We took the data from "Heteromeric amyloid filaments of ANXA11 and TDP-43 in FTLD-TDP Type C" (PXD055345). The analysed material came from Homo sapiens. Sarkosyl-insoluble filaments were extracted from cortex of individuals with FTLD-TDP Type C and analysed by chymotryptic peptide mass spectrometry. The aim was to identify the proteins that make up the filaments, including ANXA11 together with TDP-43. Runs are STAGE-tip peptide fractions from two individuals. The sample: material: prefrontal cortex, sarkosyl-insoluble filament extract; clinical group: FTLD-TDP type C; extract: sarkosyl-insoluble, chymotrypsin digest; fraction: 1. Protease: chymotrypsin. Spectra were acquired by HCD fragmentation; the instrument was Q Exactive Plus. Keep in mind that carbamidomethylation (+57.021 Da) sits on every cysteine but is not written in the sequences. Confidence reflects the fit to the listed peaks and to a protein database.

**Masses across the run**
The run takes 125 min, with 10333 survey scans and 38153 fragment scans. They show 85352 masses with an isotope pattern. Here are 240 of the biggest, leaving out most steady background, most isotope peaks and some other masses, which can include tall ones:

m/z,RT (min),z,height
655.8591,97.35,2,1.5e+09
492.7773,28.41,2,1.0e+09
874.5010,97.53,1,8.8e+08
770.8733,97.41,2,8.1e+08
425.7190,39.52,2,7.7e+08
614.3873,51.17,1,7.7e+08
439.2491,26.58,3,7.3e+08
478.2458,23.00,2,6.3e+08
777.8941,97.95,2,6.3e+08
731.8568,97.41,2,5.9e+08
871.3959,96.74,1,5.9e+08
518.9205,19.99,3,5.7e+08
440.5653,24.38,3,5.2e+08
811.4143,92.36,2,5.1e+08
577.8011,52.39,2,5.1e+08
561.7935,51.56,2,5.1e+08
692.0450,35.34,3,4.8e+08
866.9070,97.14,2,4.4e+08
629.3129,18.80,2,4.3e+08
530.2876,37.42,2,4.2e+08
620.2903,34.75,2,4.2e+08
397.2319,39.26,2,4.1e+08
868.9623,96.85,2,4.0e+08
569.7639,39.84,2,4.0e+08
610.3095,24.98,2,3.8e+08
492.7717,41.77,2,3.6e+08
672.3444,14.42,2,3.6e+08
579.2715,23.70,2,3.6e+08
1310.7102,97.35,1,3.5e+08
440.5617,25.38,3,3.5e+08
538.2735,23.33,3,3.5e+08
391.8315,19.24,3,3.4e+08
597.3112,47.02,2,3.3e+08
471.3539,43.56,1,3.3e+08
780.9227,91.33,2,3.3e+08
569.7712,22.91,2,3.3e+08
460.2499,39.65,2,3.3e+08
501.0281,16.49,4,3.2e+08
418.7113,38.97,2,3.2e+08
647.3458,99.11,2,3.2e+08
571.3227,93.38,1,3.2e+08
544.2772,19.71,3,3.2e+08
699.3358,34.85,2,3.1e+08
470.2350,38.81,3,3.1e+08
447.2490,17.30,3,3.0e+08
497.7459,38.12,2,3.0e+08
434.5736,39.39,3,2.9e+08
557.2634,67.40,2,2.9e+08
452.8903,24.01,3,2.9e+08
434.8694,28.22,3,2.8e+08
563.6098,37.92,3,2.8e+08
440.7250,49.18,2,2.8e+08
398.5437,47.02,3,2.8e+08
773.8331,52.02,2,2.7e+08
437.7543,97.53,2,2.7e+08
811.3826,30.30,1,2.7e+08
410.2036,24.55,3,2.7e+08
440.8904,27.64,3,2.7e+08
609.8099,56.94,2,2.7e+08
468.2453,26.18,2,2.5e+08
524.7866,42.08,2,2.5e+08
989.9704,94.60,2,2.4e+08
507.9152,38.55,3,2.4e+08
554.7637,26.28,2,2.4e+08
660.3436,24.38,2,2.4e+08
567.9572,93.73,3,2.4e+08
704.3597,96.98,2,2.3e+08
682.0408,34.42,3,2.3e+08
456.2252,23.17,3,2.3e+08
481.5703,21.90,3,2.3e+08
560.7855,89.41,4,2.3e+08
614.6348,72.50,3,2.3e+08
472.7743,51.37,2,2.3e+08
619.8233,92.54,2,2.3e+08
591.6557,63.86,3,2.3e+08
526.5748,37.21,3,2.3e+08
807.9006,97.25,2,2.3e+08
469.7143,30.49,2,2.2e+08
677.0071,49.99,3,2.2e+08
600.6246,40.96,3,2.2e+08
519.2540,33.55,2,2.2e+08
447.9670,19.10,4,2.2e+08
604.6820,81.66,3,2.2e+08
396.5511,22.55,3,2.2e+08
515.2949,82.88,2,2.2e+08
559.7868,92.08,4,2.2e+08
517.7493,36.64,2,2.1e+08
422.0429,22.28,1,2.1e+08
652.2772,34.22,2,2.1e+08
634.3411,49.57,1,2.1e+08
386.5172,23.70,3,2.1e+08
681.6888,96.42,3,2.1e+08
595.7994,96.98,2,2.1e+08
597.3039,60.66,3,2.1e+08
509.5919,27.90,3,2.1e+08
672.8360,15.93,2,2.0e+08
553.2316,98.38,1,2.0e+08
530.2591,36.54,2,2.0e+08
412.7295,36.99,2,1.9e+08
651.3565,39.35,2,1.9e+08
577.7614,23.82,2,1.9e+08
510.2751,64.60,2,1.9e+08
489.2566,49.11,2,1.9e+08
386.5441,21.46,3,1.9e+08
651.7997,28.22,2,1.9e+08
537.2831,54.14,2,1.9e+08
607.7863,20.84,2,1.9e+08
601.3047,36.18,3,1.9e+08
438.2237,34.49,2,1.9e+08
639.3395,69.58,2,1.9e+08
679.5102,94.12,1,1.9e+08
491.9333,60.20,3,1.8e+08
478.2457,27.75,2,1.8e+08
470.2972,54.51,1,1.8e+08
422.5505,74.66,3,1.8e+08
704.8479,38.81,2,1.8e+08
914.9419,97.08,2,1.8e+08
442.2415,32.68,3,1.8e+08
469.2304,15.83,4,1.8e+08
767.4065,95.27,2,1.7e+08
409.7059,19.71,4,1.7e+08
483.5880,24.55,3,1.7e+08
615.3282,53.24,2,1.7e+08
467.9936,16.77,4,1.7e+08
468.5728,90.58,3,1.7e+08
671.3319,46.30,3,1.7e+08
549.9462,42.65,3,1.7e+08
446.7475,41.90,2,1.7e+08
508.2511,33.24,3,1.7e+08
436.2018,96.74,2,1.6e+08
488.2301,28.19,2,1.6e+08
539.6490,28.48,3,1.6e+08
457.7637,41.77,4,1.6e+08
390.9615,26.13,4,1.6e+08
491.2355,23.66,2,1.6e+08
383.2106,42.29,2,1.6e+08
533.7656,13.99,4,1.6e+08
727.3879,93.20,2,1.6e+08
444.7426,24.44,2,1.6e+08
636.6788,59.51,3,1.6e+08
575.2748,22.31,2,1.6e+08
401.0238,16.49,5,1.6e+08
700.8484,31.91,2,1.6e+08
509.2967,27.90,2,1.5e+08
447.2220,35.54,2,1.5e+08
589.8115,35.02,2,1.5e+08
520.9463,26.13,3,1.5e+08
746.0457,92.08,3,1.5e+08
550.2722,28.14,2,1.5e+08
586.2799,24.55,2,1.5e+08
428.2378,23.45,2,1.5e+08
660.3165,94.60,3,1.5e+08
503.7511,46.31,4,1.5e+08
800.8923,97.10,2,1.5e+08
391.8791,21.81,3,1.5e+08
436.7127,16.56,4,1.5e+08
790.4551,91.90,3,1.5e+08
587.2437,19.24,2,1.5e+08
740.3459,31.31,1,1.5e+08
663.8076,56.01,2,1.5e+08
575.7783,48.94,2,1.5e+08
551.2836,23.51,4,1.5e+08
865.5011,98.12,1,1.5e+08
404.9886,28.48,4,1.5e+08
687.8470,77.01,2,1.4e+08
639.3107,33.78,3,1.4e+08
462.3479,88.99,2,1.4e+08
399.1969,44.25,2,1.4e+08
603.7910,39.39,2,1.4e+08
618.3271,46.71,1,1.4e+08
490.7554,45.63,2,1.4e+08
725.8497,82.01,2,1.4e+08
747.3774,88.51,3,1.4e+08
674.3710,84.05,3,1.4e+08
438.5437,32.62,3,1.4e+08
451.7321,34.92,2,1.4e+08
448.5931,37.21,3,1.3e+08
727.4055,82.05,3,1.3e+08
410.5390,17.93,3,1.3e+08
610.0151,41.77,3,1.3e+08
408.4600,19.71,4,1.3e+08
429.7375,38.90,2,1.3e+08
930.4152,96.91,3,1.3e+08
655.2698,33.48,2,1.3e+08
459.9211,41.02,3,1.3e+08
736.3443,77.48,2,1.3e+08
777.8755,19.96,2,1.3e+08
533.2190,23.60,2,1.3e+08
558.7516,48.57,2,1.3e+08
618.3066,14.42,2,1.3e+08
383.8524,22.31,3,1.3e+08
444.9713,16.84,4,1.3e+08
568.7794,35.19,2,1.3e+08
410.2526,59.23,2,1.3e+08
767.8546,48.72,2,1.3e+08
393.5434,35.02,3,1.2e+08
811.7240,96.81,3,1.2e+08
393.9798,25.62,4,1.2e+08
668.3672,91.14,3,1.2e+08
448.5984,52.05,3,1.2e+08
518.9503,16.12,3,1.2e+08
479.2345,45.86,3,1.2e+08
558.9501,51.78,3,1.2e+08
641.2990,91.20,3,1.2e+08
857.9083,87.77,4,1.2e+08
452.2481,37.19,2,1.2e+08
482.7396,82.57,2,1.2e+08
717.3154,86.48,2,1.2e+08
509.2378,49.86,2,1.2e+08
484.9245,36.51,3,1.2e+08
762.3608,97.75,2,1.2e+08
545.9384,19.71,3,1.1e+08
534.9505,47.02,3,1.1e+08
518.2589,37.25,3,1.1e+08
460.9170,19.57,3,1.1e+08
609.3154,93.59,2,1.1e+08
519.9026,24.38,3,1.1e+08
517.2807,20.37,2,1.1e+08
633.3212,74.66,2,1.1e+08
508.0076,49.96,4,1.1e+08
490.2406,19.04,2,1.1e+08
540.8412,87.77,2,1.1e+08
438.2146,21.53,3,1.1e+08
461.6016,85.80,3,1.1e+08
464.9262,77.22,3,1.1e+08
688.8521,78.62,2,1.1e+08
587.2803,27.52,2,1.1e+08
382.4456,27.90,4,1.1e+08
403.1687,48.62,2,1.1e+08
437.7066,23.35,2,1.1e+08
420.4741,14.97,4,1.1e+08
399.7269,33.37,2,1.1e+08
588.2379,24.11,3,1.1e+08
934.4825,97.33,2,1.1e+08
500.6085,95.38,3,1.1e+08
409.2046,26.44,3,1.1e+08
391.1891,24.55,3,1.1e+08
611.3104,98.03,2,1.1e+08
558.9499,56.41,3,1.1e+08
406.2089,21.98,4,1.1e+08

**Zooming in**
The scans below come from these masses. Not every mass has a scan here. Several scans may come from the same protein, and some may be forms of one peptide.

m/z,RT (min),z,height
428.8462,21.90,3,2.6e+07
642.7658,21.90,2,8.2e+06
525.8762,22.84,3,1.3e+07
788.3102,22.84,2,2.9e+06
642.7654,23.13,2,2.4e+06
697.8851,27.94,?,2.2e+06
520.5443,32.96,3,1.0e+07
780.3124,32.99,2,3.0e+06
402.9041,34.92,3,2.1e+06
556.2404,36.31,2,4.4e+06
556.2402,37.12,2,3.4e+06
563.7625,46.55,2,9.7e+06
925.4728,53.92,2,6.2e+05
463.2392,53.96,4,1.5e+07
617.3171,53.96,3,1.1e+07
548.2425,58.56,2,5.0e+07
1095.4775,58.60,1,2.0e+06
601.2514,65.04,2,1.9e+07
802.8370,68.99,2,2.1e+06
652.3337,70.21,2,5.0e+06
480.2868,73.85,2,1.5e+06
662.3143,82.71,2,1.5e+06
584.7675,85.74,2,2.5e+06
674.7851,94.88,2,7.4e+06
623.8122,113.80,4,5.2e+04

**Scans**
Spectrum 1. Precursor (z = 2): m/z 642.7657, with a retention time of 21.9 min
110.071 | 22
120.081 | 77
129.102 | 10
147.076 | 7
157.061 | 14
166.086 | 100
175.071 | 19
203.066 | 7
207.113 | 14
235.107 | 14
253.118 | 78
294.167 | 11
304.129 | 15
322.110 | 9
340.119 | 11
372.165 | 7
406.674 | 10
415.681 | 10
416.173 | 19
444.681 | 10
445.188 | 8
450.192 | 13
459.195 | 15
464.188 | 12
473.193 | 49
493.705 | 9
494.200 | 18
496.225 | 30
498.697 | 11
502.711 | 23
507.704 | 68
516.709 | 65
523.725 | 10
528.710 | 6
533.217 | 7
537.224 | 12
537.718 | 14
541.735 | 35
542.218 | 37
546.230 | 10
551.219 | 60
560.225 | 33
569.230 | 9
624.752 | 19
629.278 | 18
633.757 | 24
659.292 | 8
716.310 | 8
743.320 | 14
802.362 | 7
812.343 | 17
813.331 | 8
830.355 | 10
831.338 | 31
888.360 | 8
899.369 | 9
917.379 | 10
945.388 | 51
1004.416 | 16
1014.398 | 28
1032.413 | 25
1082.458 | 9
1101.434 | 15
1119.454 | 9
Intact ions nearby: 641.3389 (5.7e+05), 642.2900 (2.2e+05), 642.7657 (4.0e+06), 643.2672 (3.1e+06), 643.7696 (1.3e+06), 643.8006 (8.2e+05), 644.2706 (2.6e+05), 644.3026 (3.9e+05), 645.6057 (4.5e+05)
Peptide: SDHRYGDGGSSF - confident
Protein: Heterogeneous nuclear ribonucleoprotein H2 (HNRNPH2, P55795)
Fragment matches: immonium H 110.071, immonium F 120.081, y1 166.086, a2 175.071, b2 203.066, y2-H2O 235.107, y2 253.118, int(HR) 294.167, b3-H2O 322.110, b7++ 416.173, b8++ 444.681, b9-H2O++ 464.188, b9++ 473.193, b4 496.225, b10-H2O++ 507.704, b10++ 516.709, y10-NH3++ 533.217, y10++ 541.735, b11++ 560.225, precursor-H2O++ 633.757, b5 659.292, b6 716.310, b7-H2O 813.331, b7 831.338, b8 888.360, a9 917.379, b9 945.388, a10 1004.416, b10-H2O 1014.398, b10 1032.413, y10 1082.458, b11-H2O 1101.434, b11 1119.454

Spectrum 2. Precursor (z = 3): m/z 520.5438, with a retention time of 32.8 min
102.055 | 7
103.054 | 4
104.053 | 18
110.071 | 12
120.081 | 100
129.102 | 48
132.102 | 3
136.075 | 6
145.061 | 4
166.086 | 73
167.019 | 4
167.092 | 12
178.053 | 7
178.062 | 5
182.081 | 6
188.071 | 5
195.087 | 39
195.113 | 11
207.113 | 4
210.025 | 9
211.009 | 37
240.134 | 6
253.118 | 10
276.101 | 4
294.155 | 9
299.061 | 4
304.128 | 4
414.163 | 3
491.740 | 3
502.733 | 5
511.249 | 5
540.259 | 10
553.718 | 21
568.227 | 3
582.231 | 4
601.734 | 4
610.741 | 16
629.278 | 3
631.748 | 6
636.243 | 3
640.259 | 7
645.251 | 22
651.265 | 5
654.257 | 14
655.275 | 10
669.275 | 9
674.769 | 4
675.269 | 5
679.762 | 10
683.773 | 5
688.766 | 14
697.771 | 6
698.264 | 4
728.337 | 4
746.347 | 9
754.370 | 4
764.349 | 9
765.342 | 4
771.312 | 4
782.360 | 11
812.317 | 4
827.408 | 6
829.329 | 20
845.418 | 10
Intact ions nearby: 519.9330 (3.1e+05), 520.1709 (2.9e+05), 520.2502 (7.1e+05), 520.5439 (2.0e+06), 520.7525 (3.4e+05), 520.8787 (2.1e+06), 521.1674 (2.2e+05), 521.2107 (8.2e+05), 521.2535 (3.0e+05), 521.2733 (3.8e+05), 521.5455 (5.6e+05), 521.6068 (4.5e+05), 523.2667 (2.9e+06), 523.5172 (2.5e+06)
Compared with scan 1, this peptide measures about 275.09 Da heavier. Shared peaks include scan 1's y1 and y2. Moved by the same mass, divided by the ion's charge: scan 1's b4 to 771.312 (b7 here), b7++ to 553.718 (b10++ here), b8++ to 582.231 (b11++ here), b9++ to 610.741 (b12++ here), b10++ to 654.257 (b13++ here).
Peptide: SGMSDHRYGDGGSSF - confident
Protein: Heterogeneous nuclear ribonucleoprotein H2 (HNRNPH2, P55795)
Fragment matches: immonium M 104.053, immonium H 110.071, immonium F 120.081, immonium Y 136.075, b2 145.061, y1 166.086, y1 13C 167.092, y2 253.118, b3 276.101, b10++ 553.718, b11++ 582.231, b12-H2O++ 601.734, b12++ 610.741, b13-H2O++ 645.251, b13++ 654.257, b14-H2O++ 688.766, b14++ 697.771, b7 771.312

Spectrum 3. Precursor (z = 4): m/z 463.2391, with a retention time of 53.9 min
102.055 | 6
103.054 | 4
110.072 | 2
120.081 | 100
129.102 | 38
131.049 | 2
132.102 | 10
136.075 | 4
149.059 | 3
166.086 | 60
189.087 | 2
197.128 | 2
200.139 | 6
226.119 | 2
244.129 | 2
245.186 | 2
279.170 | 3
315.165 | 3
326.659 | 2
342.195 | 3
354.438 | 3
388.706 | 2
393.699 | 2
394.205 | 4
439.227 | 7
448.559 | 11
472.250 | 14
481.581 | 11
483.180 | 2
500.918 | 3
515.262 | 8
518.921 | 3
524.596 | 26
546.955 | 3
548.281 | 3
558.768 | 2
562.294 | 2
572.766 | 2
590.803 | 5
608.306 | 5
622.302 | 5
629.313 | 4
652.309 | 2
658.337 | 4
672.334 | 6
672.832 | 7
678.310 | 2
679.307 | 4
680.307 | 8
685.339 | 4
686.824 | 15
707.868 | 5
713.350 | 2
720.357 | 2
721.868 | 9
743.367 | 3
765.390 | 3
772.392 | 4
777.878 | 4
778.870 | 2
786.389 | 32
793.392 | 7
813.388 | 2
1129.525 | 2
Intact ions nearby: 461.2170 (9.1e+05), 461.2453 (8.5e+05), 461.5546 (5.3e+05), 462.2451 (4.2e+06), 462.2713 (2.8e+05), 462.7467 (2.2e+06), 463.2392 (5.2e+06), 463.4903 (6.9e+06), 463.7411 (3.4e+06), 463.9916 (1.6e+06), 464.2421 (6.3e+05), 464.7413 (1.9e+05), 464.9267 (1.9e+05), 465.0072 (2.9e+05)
Peptide: AKDKANMQHRYVELF - confident
Protein: Heterogeneous nuclear ribonucleoprotein H2 (HNRNPH2, P55795)
Fragment matches: immonium E 102.055, immonium H 110.072, immonium F 120.081, immonium Y 136.075, y1 166.086, b2 200.139, int(KD) 244.129, y2 279.170, b3 315.165, b10+++ 394.205, b11+++ 448.559, b12+++ 481.581, b13+++ 524.596, int(RYVE) 548.281, b14+++ 562.294, b10++ 590.803, b11++ 672.334, b11++ 13C 672.832, b12-NH3++ 713.350, b12++ 721.868, b13-NH3++ 777.878, b13++ 786.389

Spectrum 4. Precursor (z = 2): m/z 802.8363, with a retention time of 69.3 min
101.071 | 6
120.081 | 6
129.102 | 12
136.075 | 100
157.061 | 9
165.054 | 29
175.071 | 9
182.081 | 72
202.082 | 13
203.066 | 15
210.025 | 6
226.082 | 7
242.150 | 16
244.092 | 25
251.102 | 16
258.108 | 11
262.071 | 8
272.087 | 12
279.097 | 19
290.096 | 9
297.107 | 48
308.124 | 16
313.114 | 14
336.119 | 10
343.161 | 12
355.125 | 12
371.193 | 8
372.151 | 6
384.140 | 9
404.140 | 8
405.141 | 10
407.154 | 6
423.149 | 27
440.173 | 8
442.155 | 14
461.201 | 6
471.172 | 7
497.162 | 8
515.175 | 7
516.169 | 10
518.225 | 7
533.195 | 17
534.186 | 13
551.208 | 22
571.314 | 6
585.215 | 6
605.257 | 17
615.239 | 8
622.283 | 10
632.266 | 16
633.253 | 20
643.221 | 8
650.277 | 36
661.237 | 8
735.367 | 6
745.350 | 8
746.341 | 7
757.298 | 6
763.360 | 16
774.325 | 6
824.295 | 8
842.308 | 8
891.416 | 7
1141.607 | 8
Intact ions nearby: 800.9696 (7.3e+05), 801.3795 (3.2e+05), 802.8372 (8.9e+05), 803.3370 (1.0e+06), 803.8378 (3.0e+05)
Peptide: SGYDQVLQENSSDY - confident
Protein: Heterogeneous nuclear ribonucleoprotein H2 (HNRNPH2, P55795)
Fragment matches: immonium Q 101.071, immonium Y 136.075, int(SS-H2O) 157.061, int(SS) 175.071, y1 182.081, int(NS) 202.082, int(SD) 203.066, int(LQ) 242.150, int(DQ) 244.092, int(QE) 258.108, int(SSD-H2O) 272.087, y2-H2O 279.097, int(SSD) 290.096, y2 297.107, b3 308.124, int(GYD) 336.119, int(DQV) 343.161, int(LQE) 371.193, int(QEN) 372.151, y3 384.140, int(NSSD) 404.140, b4-H2O 405.141, int(YDQ) 407.154, b4 423.149, y4 471.172, b5-H2O 533.195, b5-NH3 534.186, b5 551.208, y5 585.215, a6 622.283, b6-H2O 632.266, b6-NH3 633.253, b6 650.277, a7 735.367, b7-H2O 745.350, b7-NH3 746.341, b7 763.360, y7 842.308, b8 891.416

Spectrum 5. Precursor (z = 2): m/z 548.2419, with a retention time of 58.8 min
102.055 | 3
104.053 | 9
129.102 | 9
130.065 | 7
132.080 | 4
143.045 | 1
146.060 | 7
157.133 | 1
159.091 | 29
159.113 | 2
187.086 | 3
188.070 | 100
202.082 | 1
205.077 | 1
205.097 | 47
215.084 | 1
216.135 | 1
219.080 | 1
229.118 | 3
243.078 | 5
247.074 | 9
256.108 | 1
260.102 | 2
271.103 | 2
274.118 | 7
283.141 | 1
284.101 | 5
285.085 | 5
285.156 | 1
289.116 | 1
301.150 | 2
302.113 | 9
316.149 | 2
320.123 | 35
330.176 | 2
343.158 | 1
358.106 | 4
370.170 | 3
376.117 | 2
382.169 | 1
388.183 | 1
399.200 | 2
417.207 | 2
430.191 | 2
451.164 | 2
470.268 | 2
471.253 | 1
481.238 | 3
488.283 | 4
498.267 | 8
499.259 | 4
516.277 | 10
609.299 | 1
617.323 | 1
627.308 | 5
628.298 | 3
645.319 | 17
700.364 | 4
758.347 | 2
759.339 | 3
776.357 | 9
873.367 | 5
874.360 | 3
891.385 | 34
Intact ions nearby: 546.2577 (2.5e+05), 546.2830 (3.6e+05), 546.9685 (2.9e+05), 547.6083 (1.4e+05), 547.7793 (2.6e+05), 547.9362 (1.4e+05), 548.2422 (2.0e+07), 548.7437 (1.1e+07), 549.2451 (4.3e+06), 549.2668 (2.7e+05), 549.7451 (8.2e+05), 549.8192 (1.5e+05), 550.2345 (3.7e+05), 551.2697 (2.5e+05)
Peptide: KSNSVEMDW - confident
Protein: Heterogeneous nuclear ribonucleoprotein H2 (HNRNPH2, P55795)
Fragment matches: immonium E 102.055, immonium M 104.053, immonium W 159.091, y1-H2O 187.086, int(SN) 202.082, y1 205.097, b2 216.135, int(MD-CO) 219.080, int(VE) 229.118, int(MD) 247.074, int(SNS-H2O) 271.103, int(NSV-H2O) 283.141, int(SNS) 289.116, int(NSV) 301.150, y2-H2O 302.113, int(SVE) 316.149, y2 320.123, b3 330.176, int(EMD-H2O) 358.106, int(EMD) 376.117, int(SNSV) 388.183, b4-H2O 399.200, b4 417.207, int(NSVE) 430.191, y3 451.164, a5 488.283, b5-H2O 498.267, b5 516.277, a6 617.323, b6-H2O 627.308, b6-NH3 628.298, b6 645.319, b7-H2O 758.347, b7-NH3 759.339, b7 776.357, b8-H2O 873.367, b8-NH3 874.360, b8 891.385

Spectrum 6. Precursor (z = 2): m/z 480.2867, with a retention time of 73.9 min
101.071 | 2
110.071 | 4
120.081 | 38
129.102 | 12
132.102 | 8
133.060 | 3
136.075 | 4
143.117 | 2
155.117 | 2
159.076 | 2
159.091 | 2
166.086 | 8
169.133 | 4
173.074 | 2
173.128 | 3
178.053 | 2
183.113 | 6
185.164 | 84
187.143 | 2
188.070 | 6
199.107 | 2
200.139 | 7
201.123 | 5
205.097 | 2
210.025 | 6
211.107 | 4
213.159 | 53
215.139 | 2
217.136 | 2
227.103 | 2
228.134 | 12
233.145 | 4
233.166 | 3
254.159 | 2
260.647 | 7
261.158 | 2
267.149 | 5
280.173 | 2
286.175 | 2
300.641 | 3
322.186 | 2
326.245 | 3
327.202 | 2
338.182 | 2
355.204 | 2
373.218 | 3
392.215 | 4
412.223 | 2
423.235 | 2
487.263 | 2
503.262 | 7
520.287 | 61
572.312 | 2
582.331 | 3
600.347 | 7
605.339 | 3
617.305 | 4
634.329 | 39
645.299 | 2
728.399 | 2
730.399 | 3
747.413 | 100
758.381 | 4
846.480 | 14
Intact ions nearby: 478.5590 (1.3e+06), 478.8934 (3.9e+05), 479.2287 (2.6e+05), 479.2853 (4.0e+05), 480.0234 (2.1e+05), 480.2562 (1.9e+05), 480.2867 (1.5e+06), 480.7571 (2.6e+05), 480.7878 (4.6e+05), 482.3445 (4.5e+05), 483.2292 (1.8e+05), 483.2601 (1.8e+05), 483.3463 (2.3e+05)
Peptide: IVLNPTRF - confident
Protein: Protein PALS2 (PALS2, Q9NZW5)
Fragment matches: immonium F 120.081, y1 166.086, a2 185.164, int(PT) 199.107, int(LN-CO) 200.139, b2 213.159, int(LN) 228.134, y4++ 260.647, y2 322.186, b3 326.245, int(VLN) 327.202, y3 423.235, y4-NH3 503.262, y4 520.287, y5-NH3 617.305, y5 634.329, y6 747.413, y7 846.480

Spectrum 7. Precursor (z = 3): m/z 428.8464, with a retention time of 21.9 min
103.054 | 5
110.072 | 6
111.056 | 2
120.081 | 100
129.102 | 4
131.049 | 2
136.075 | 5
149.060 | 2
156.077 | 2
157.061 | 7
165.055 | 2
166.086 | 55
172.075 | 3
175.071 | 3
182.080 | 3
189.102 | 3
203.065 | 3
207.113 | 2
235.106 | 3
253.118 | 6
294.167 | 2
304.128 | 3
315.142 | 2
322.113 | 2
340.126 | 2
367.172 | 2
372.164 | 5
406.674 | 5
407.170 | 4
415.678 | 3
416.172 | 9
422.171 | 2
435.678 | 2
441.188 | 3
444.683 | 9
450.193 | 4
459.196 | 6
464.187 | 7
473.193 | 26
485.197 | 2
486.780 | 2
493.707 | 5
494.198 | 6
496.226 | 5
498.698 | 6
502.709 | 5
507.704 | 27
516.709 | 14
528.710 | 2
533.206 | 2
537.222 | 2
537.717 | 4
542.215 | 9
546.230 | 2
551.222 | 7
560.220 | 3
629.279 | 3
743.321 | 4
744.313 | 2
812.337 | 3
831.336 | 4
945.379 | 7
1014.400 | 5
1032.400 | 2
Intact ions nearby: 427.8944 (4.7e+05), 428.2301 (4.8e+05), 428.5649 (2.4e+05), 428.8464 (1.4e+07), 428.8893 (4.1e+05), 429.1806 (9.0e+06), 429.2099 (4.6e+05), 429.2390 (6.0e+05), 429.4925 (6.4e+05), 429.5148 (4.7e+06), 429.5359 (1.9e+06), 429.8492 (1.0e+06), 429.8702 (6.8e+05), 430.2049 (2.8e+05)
Same neutral mass as scan 1, at another charge and at about the same time. Shared peaks include scan 1's b7++, b8++, b9, b9++, b10++, b11++, y1 and y2.
Peptide: SDHRYGDGGSSF - confident
Protein: Heterogeneous nuclear ribonucleoprotein H2 (HNRNPH2, P55795)
Fragment matches: immonium H 110.072, immonium F 120.081, immonium Y 136.075, y1 166.086, a2 175.071, b2 203.065, y2-H2O 235.106, y2 253.118, int(HR) 294.167, b3-H2O 322.113, b3 340.126, b7-H2O++ 407.170, b7++ 416.172, b8-H2O++ 435.678, b8++ 444.683, b9-H2O++ 464.187, b9++ 473.193, b4 496.226, b10-H2O++ 507.704, b10++ 516.709, b11-H2O++ 551.222, b11++ 560.220, b7 831.336, b9 945.379, b10-H2O 1014.400

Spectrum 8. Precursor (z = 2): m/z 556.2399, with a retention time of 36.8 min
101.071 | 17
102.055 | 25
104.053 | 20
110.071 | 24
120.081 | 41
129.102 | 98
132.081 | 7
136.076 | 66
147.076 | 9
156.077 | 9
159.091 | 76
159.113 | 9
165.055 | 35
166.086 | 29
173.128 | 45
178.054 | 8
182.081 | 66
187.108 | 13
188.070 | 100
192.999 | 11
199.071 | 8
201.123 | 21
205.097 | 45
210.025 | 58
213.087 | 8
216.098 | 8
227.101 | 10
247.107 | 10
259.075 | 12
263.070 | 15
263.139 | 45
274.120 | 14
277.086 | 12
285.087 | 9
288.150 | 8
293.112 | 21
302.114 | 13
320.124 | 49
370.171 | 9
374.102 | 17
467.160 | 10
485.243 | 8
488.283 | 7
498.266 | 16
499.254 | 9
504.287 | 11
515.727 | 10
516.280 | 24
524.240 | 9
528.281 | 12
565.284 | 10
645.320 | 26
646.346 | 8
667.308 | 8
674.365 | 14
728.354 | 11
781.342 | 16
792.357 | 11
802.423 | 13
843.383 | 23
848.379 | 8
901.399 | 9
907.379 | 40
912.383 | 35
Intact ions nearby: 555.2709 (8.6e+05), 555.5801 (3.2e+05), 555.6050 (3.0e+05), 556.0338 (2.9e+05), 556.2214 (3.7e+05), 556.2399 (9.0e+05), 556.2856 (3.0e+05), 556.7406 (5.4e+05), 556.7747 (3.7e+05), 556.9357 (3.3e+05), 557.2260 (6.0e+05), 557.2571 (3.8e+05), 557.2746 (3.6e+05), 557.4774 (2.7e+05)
Relative to scan 5, this peptide measures about 16.00 Da heavier. Recurring here: scan 5's b5, b6, y1 and y2. Shifted by that mass: scan 5's b7 to 792.357, b8 to 907.379, y3 to 467.160.
Peptide: KSNSVEM[Oxidation]DW - confident
Protein: Heterogeneous nuclear ribonucleoprotein H2 (HNRNPH2, P55795)
Fragment matches: immonium E 102.055, immonium M 104.053, immonium W 159.091, y1 205.097, y2-H2O 302.114, y2 320.124, y3 467.160, a5 488.283, b5-H2O 498.266, b5-NH3 499.254, b5 516.280, precursor-CH4SO++ 524.240, b6 645.320, b7-CH4SO 728.354, b7 792.357, b8-CH4SO 843.383, b8 907.379

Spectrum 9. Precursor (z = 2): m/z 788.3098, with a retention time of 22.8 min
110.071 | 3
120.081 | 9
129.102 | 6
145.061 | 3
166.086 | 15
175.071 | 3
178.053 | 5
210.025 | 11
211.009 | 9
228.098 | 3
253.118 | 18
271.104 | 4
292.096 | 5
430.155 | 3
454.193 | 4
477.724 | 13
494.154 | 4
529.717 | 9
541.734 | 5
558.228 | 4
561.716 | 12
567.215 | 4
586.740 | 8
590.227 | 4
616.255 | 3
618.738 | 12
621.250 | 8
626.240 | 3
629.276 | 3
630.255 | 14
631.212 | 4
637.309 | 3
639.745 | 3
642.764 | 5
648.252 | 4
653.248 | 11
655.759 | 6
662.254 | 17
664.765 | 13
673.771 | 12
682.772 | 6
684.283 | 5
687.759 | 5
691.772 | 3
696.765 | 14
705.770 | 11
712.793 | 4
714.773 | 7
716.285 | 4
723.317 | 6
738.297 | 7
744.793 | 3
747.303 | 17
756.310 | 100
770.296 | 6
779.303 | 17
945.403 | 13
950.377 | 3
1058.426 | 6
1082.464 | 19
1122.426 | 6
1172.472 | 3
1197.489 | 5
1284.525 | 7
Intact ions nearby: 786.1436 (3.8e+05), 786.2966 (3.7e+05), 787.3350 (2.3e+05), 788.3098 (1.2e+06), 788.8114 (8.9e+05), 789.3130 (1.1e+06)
Against scan 2, the neutral mass is about 16.00 Da heavier. Recurring here: that scan's b2, y1 and y2. Shifted by that mass, divided by the ion's charge: scan 2's b3 to 292.096, b10++ to 561.716, b11++ to 590.227, b12++ to 618.738, b13++ to 662.254.
Peptide: SGM[Oxidation]SDHRYGDGGSSF - confident
Protein: Heterogeneous nuclear ribonucleoprotein H2 (HNRNPH2, P55795)
Fragment matches: immonium H 110.071, immonium F 120.081, b2 145.061, y1 166.086, int(SS) 175.071, b3-CH4SO 228.098, y2 253.118, b3 292.096, b5-CH4SO 430.155, y5 454.193, b5 494.154, y10++ 541.734, b10++ 561.716, b6-CH4SO 567.215, b11++ 590.227, b12++ 618.738, y7 626.240, b6 631.212, y12++ 642.764, b13-H2O++ 653.248, b13++ 662.254, y13-CH4SO++ 684.283, b14-H2O++ 696.765, b14++ 705.770, y14-CH4SO++ 712.793, y13++ 716.285, b7-CH4SO 723.317, y14++ 744.793, precursor-CH4SO++ 756.310, precursor-H2O++ 779.303, y9 945.403, b8 950.377, b10-CH4SO 1058.426, y10 1082.464, b10 1122.426, b12-CH4SO 1172.472, y11 1197.489, y12 1284.525

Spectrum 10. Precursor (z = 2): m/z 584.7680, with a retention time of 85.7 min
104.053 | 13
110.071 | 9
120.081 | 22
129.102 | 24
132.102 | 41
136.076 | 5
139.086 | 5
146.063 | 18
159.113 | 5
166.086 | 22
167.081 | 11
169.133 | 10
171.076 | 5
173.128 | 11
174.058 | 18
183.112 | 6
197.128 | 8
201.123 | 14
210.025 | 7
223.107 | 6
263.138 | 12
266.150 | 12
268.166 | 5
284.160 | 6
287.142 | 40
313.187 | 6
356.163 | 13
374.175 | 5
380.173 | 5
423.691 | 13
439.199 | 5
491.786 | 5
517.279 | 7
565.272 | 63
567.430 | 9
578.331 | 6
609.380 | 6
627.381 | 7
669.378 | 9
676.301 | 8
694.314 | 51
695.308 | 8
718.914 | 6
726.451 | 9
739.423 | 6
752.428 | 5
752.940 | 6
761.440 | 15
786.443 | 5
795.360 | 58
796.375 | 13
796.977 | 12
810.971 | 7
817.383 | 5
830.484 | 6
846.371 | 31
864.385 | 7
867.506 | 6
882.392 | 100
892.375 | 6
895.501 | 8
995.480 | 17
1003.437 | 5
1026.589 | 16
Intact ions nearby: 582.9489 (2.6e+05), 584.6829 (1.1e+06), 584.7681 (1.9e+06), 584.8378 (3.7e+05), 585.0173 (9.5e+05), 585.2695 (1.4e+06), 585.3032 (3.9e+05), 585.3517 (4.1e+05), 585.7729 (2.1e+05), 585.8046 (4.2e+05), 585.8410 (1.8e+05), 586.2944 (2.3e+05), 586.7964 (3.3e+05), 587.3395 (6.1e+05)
Peptide: [Acetyl]-MLSTEGREGF - confident
Protein: Heterogeneous nuclear ribonucleoprotein H2 (HNRNPH2, P55795)
Fragment matches: immonium M 104.053, immonium F 120.081, a1 146.063, y1 166.086, int(LS-CO) 173.128, b1 174.058, int(LS-H2O) 183.112, int(LS) 201.123, y2 223.107, b2 287.142, b3-H2O 356.163, b3 374.175, y5 565.272, y6-H2O 676.301, y6 694.314, y7 795.360, b7 817.383, y8-H2O 864.385, y8 882.392, y9 995.480

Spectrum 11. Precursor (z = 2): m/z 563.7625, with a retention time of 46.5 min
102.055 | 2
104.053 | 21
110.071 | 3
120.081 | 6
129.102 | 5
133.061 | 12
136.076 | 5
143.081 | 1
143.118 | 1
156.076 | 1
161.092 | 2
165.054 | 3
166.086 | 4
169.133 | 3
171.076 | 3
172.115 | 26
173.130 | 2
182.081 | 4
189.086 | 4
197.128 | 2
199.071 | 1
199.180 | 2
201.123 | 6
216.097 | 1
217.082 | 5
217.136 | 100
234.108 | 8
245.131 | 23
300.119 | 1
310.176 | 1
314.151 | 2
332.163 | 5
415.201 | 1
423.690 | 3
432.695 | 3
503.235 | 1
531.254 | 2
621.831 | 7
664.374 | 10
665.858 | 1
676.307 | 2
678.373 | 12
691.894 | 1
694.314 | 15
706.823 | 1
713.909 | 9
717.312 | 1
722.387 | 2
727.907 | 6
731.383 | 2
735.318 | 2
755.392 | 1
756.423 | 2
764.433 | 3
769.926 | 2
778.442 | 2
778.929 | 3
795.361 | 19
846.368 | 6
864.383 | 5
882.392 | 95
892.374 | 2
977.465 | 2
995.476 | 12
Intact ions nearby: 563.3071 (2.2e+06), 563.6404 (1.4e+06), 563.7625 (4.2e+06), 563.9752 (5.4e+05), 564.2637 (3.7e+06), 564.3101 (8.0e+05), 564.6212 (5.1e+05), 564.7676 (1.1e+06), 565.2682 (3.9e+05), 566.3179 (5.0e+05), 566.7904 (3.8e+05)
Against scan 10, the neutral mass is about 42.01 Da lighter. Recurring here: scan 10's y1, y6, y7, y8 and y9. Shifted by that mass: scan 10's b2 to 245.131, b3 to 332.163.
Peptide: MLSTEGREGF - confident
Protein: Heterogeneous nuclear ribonucleoprotein H2 (HNRNPH2, P55795)
Fragment matches: immonium E 102.055, immonium M 104.053, immonium F 120.081, int(ST-CO) 161.092, y1 166.086, int(ST-H2O) 171.076, int(ST) 189.086, int(LS) 201.123, a2 217.136, b2 245.131, b3-H2O 314.151, b3 332.163, b4-H2O 415.201, y8-H2O++ 432.695, y6-H2O 676.307, y6 694.314, y7 795.361, y8-H2O 864.383, y8 882.392, y9-H2O 977.465, y9 995.476

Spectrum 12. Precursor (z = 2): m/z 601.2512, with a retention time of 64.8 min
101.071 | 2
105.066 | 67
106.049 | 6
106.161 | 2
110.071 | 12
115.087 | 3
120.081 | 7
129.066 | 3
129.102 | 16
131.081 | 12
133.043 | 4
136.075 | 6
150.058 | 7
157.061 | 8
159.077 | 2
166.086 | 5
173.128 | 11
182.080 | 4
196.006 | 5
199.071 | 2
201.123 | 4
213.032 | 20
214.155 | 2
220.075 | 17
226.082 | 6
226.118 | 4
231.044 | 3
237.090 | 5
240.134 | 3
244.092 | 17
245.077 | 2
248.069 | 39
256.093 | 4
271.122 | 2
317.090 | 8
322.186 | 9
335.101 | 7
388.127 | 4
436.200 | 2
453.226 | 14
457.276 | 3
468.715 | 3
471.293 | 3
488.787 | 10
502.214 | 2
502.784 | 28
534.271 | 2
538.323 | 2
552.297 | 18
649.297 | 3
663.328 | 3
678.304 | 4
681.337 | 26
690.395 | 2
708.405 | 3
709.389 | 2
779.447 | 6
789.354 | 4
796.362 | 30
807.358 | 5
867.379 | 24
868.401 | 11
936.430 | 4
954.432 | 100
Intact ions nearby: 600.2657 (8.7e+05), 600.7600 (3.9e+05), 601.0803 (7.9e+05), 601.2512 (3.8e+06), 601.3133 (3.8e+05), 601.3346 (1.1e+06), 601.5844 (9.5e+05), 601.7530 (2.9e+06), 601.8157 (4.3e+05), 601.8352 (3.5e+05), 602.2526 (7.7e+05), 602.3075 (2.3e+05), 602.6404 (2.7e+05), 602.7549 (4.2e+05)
Peptide: SCSADEVMRF - confident
Protein: Heterogeneous nuclear ribonucleoprotein H2 (HNRNPH2, P55795)
Fragment matches: immonium F 120.081, int(SA-CO) 131.081, immonium C(cam) 133.043, int(SA) 159.077, y1 166.086, a2 220.075, int(DE) 245.077, b2 248.069, b3-H2O 317.090, y2 322.186, b3 335.101, b4-H2O 388.127, y3-NH3 436.200, y3 453.226, y8-H2O++ 468.715, y4 552.297, y5-H2O 663.328, y5 681.337, y6 796.362, y8-H2O 936.430, y8 954.432

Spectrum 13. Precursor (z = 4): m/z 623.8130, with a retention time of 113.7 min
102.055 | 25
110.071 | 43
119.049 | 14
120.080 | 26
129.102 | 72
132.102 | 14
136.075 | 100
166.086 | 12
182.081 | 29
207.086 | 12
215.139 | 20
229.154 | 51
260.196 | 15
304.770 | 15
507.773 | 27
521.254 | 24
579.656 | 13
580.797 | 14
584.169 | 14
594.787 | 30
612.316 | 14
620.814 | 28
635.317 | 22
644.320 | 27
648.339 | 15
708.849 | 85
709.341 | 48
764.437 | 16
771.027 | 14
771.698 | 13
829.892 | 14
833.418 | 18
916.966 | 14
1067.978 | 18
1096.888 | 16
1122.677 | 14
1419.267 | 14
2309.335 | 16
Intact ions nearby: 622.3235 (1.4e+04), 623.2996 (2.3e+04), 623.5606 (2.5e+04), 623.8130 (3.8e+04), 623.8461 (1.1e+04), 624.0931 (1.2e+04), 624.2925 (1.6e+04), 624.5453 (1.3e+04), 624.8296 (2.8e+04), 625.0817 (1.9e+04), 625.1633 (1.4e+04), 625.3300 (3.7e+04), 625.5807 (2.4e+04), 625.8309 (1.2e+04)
Peptide: TREGRPSGEAFVELESEEEVKL at M+1 - probable
Protein: Heterogeneous nuclear ribonucleoprotein H2 (HNRNPH2, P55795)
Fragment matches: immonium E 102.055, immonium F 120.080, y1 132.102, y2 260.196, b10++ 521.254, b11++ 594.787, b12-H2O++ 635.317, b12++ 644.320, b13++ 708.849, b15++ 829.892, y7 833.418

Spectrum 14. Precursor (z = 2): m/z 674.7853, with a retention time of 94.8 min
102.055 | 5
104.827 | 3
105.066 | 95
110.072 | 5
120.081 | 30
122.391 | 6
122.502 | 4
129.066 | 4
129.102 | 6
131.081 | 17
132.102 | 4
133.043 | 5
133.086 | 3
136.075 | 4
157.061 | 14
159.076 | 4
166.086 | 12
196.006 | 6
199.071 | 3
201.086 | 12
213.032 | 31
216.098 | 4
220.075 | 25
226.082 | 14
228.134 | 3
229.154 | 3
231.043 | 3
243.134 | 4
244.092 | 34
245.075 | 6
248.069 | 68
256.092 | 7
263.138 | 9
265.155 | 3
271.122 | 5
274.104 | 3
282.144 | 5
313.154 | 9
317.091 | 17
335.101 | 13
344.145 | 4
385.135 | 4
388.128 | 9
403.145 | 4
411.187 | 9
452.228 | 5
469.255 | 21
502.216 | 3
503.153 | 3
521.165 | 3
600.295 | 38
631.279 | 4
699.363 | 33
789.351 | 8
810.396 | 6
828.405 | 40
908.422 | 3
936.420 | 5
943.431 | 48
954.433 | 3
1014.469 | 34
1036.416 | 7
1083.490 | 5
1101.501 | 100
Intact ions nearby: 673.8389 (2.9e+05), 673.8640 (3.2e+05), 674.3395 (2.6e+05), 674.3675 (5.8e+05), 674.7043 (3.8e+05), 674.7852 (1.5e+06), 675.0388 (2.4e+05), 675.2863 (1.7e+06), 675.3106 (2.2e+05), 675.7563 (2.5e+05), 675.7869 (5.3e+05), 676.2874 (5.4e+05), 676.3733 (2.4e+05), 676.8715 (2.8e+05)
Compared with scan 12, the neutral mass is about 147.07 Da heavier. Shared peaks include that scan's b2, b3 and y1. Moved by the same mass: that scan's y2 to 469.255 (y3 here), y3 to 600.295 (y4 here), y4 to 699.363 (y5 here), y5 to 828.405 (y6 here), y6 to 943.431 (y7 here).
Peptide: SCSADEVMRFF - confident
Protein: Heterogeneous nuclear ribonucleoprotein H2 (HNRNPH2, P55795)
Fragment matches: immonium E 102.055, immonium F 120.081, int(SA-CO) 131.081, immonium C(cam) 133.043, int(SA) 159.076, y1 166.086, a2 220.075, int(DE) 245.075, b2 248.069, int(SAD-H2O) 256.092, int(SAD) 274.104, y2 313.154, b3-H2O 317.091, b3 335.101, int(DEV) 344.145, b4-H2O 388.128, int(SADE) 403.145, y3-NH3 452.228, y3 469.255, b5-H2O 503.153, b5 521.165, y4 600.295, y5 699.363, y6-H2O 810.396, y6 828.405, y7 943.431, y8 1014.469, b9 1036.416, y9-H2O 1083.490, y9 1101.501

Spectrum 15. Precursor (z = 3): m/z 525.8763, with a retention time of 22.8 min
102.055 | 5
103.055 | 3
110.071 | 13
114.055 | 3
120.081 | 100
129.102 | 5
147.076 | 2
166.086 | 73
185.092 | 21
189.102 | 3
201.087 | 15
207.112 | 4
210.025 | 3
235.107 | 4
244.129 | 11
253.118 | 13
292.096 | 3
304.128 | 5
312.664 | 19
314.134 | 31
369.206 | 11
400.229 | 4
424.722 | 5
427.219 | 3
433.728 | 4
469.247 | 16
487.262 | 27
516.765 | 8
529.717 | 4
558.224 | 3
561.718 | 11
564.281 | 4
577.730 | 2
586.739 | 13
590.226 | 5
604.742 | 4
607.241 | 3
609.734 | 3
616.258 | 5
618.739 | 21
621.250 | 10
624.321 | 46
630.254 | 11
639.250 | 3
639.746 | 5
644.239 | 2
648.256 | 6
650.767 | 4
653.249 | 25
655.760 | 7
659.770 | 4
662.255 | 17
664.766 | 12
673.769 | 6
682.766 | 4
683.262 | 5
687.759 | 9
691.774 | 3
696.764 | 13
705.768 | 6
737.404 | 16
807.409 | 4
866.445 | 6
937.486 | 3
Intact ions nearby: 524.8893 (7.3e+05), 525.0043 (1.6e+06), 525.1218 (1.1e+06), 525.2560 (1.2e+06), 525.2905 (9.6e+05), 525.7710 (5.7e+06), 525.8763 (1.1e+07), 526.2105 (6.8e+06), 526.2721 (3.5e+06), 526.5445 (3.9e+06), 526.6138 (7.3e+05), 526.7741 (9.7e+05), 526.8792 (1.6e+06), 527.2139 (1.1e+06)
Same neutral mass as scan 9, at another charge and at about the same time. Recurring here: that scan's b3, b10++, b11++, b12++, b13++, b14++, y1 and y2.
Peptide: SGM[Oxidation]SDHRYGDGGSSF - probable
Protein: Heterogeneous nuclear ribonucleoprotein H2 (HNRNPH2, P55795)
Fragment matches: immonium H 110.071, immonium F 120.081, y1 166.086, y2-H2O 235.107, y2 253.118, b3 292.096, b10++ 561.718, b11++ 590.226, b12-H2O++ 609.734, b12++ 618.739, b13-H2O++ 653.249, b13++ 662.255, b14-H2O++ 696.764, b14++ 705.768

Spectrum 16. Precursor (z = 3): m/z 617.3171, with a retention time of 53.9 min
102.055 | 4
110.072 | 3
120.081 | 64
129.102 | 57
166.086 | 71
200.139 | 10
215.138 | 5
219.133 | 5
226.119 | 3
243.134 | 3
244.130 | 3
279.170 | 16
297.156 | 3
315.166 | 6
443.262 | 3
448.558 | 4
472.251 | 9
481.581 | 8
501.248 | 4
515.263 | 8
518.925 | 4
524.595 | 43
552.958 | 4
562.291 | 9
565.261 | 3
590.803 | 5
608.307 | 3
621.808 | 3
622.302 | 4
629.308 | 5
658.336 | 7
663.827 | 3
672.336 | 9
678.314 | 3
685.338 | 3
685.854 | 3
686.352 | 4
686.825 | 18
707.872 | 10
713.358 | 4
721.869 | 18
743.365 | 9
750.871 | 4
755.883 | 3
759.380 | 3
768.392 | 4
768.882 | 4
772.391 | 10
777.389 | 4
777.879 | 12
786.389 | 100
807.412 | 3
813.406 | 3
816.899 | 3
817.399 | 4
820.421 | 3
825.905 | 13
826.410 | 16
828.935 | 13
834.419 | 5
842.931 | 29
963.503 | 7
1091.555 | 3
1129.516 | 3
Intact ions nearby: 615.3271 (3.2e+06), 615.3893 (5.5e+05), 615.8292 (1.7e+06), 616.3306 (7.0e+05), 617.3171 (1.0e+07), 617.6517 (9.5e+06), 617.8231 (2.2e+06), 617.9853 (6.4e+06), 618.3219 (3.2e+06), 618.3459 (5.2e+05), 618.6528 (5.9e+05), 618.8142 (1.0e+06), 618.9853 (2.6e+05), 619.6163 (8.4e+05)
The same neutral mass as scan 3, at another charge and at about the same time. Recurring here: that scan's b2, b3, b10++, b11++, b12++, b13++, y1 and y2.
Peptide: AKDKANMQHRYVELF - confident
Protein: Heterogeneous nuclear ribonucleoprotein H2 (HNRNPH2, P55795)
Fragment matches: immonium E 102.055, immonium H 110.072, immonium F 120.081, y1 166.086, b2 200.139, int(EL-CO) 215.138, int(EL) 243.134, int(KD) 244.130, y2 279.170, b3-H2O 297.156, b3 315.166, b4 443.262, b10++ 590.803, b11-NH3++ 663.827, b11++ 672.336, b12-NH3++ 713.358, b12++ 721.869, b7 759.380, y12++ 768.392, b13-H2O++ 777.389, b13-NH3++ 777.879, b13++ 786.389, y13-H2O++ 816.899, y13-NH3++ 817.399, y13++ 825.905, y13++ 13C 826.410, b14-NH3++ 834.419, b14++ 842.931, y7 963.503, y8 1091.555

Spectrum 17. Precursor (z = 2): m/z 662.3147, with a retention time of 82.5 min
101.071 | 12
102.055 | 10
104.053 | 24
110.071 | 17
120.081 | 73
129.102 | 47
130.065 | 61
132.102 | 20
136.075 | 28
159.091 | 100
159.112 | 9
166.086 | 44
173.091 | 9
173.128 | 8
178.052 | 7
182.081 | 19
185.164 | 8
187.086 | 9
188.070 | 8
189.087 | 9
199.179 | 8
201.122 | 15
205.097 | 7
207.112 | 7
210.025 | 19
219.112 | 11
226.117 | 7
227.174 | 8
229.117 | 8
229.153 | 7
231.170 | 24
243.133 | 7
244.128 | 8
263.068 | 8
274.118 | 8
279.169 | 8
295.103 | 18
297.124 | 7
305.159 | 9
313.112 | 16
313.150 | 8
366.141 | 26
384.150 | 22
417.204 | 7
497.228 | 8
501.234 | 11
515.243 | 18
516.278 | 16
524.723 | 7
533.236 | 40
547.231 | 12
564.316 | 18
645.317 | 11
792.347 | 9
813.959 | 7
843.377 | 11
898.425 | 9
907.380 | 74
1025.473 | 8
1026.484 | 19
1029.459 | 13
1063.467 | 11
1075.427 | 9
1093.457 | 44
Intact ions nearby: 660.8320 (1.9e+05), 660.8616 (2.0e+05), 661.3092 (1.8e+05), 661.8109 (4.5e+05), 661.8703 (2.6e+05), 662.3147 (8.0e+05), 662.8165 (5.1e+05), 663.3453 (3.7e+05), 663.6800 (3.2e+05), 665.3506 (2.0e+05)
Relative to scan 8, this peptide measures about 212.15 Da heavier. Shared peaks include that scan's b5, b6, b7 and b8.
Peptide: KSNSVEM[Oxidation]DWVL - confident
Protein: Heterogeneous nuclear ribonucleoprotein H2 (HNRNPH2, P55795)
Fragment matches: immonium E 102.055, immonium M 104.053, y1 132.102, immonium W 159.091, y2 231.170, b3-NH3 313.150, b4 417.204, b5 516.278, b9++ 547.231, b6 645.317, b7 792.347, b8-CH4SO 843.377, b8 907.380, b9-CH4SO 1029.459, b9 1093.457

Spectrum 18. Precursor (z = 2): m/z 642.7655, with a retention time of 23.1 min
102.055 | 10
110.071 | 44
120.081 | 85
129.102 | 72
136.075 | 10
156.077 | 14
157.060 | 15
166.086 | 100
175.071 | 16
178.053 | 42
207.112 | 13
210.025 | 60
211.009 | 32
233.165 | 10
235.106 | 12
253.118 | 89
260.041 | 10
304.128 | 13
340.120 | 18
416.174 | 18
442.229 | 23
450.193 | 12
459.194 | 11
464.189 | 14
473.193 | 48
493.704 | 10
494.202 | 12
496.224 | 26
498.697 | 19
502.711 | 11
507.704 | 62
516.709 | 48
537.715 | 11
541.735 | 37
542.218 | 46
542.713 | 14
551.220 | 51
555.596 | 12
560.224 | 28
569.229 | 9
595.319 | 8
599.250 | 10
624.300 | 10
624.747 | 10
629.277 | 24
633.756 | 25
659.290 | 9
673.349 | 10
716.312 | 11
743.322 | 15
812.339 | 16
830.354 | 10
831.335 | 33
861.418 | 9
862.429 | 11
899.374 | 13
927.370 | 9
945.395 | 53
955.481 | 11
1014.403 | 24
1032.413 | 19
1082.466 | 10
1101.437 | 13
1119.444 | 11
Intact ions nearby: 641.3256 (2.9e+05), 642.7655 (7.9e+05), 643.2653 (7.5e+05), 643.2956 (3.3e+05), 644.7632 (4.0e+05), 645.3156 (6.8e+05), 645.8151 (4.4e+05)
Same precursor as scan 1. The peaks in common include scan 1's b10, b10++, b11, b11++, y1, y2, y10 and y10++.
Peptide: SDHRYGDGGSSF - confident
Protein: Heterogeneous nuclear ribonucleoprotein H2 (HNRNPH2, P55795)
Fragment matches: immonium H 110.071, immonium F 120.081, immonium Y 136.075, y1 166.086, a2 175.071, y2-H2O 235.106, y2 253.118, b3 340.120, b7++ 416.174, b9-H2O++ 464.189, b9++ 473.193, b4 496.224, b10-H2O++ 507.704, b10++ 516.709, y10++ 541.735, b11++ 560.224, y11++ 599.250, precursor-H2O++ 633.756, b5 659.290, b6 716.312, b7 831.335, b9-H2O 927.370, b10-H2O 1014.403, b10 1032.413, y10 1082.466, b11-H2O 1101.437, b11 1119.444

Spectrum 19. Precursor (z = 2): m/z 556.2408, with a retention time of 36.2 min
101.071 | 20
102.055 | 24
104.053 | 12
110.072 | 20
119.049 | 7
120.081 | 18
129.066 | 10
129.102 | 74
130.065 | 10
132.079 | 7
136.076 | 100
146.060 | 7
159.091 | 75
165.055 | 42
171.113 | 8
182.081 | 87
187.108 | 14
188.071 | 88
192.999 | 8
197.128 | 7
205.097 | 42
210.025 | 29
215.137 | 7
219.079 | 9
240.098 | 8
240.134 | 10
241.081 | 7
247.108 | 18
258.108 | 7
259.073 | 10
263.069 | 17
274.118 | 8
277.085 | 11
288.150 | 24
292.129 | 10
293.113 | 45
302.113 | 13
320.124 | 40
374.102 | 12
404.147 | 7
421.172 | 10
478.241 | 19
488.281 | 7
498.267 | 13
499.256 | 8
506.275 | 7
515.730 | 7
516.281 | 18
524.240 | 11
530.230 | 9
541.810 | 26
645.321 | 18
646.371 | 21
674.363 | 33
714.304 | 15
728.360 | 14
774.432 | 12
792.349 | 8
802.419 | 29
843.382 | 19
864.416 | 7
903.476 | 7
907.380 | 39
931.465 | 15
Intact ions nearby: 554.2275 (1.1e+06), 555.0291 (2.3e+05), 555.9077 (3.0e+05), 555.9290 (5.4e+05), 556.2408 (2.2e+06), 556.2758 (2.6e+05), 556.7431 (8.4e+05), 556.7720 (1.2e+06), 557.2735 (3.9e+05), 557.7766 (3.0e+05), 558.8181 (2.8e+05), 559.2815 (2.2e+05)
The same precursor as scan 8. Shared peaks include scan 8's b5, b6, b7, b8, y1 and y2.
Peptide: KSNSVEM[Oxidation]DW - confident
Protein: Heterogeneous nuclear ribonucleoprotein H2 (HNRNPH2, P55795)
Fragment matches: immonium E 102.055, immonium M 104.053, immonium W 159.091, y1 205.097, y2-H2O 302.113, y2 320.124, a5 488.281, b5-H2O 498.267, b5-NH3 499.256, b5 516.281, precursor-CH4SO++ 524.240, b6 645.321, b7-CH4SO 728.360, b7 792.349, b8-CH4SO 843.382, b8 907.380

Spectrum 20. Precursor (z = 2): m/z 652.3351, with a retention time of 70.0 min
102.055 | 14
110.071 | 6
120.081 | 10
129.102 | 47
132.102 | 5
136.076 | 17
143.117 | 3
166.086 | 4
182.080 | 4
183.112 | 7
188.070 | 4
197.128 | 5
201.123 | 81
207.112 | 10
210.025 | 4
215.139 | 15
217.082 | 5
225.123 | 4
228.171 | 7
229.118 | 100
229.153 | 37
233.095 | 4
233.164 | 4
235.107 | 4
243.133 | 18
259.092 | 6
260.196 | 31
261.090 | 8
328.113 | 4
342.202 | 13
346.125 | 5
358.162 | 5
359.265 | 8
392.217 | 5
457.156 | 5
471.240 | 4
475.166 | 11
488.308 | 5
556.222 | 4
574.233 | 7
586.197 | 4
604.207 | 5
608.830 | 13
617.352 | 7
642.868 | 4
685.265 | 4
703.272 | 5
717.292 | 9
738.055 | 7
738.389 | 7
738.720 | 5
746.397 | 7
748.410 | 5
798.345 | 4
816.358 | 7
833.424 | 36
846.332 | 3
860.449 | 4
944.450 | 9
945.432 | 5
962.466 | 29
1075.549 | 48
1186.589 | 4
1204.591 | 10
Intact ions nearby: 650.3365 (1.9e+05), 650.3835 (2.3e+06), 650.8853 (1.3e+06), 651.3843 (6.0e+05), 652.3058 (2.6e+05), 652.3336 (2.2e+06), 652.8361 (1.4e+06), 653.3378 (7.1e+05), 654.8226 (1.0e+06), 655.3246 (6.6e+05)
Peptide: VELESEEEVKL - confident
Protein: Heterogeneous nuclear ribonucleoprotein H2 (HNRNPH2, P55795)
Fragment matches: immonium E 102.055, y1 132.102, a2 201.123, int(EL-CO) 215.139, int(ES) 217.082, int(EL-H2O) 225.123, int(VK) 228.171, b2 229.118, int(EL) 243.133, int(EE) 259.092, y2 260.196, int(ESE-H2O) 328.113, b3 342.202, int(ESE) 346.125, int(EEV) 358.162, y3 359.265, b4 471.240, int(ESEE) 475.166, y4 488.308, y5 617.352, y6 746.397, b7-H2O 798.345, b7 816.358, y7 833.424, y8-H2O 944.450, y8-NH3 945.432, y8 962.466, y9 1075.549, y10-H2O 1186.589, y10 1204.591

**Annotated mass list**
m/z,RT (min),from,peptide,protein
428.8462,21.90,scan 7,SDHRYGDGGSSF,HNRNPH2
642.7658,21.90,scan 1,SDHRYGDGGSSF,HNRNPH2
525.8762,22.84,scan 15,SGM[Oxidation]SDHRYGDGGSSF,HNRNPH2
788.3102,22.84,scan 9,SGM[Oxidation]SDHRYGDGGSSF,HNRNPH2
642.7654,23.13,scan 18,SDHRYGDGGSSF,HNRNPH2
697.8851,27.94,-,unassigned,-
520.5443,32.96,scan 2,SGMSDHRYGDGGSSF,HNRNPH2
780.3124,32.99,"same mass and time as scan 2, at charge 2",SGMSDHRYGDGGSSF,HNRNPH2
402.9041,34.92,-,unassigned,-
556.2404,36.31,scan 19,KSNSVEM[Oxidation]DW,HNRNPH2
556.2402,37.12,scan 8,KSNSVEM[Oxidation]DW,HNRNPH2
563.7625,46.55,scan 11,MLSTEGREGF,HNRNPH2
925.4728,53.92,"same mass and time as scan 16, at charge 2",AKDKANMQHRYVELF,HNRNPH2
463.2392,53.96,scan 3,AKDKANMQHRYVELF,HNRNPH2
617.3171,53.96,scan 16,AKDKANMQHRYVELF,HNRNPH2
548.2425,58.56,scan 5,KSNSVEMDW,HNRNPH2
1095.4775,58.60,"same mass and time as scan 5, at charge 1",KSNSVEMDW,HNRNPH2
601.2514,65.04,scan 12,SCSADEVMRF,HNRNPH2
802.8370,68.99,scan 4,SGYDQVLQENSSDY,HNRNPH2
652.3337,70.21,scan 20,VELESEEEVKL,HNRNPH2
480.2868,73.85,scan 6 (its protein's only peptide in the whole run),IVLNPTRF,PALS2 (rests on one peptide)
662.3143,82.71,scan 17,KSNSVEM[Oxidation]DWVL,HNRNPH2
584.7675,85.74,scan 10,[Acetyl]-MLSTEGREGF,HNRNPH2
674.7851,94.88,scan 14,SCSADEVMRFF,HNRNPH2
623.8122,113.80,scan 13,TREGRPSGEAFVELESEEEVKL at M+1,HNRNPH2

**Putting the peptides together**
- Scans 1, 2, 3, 4, 5, 7, 8, 9, 10, 11, 12, 13, 14, 15, 16, 17, 18, 19 and 20: 11 peptides of Heterogeneous nuclear ribonucleoprotein H2 (HNRNPH2, P55795). These scans cover residues 2-11, 21-31, 48-69, 87-97, 269-283, 346-360 and 431-444 of its 449 residues.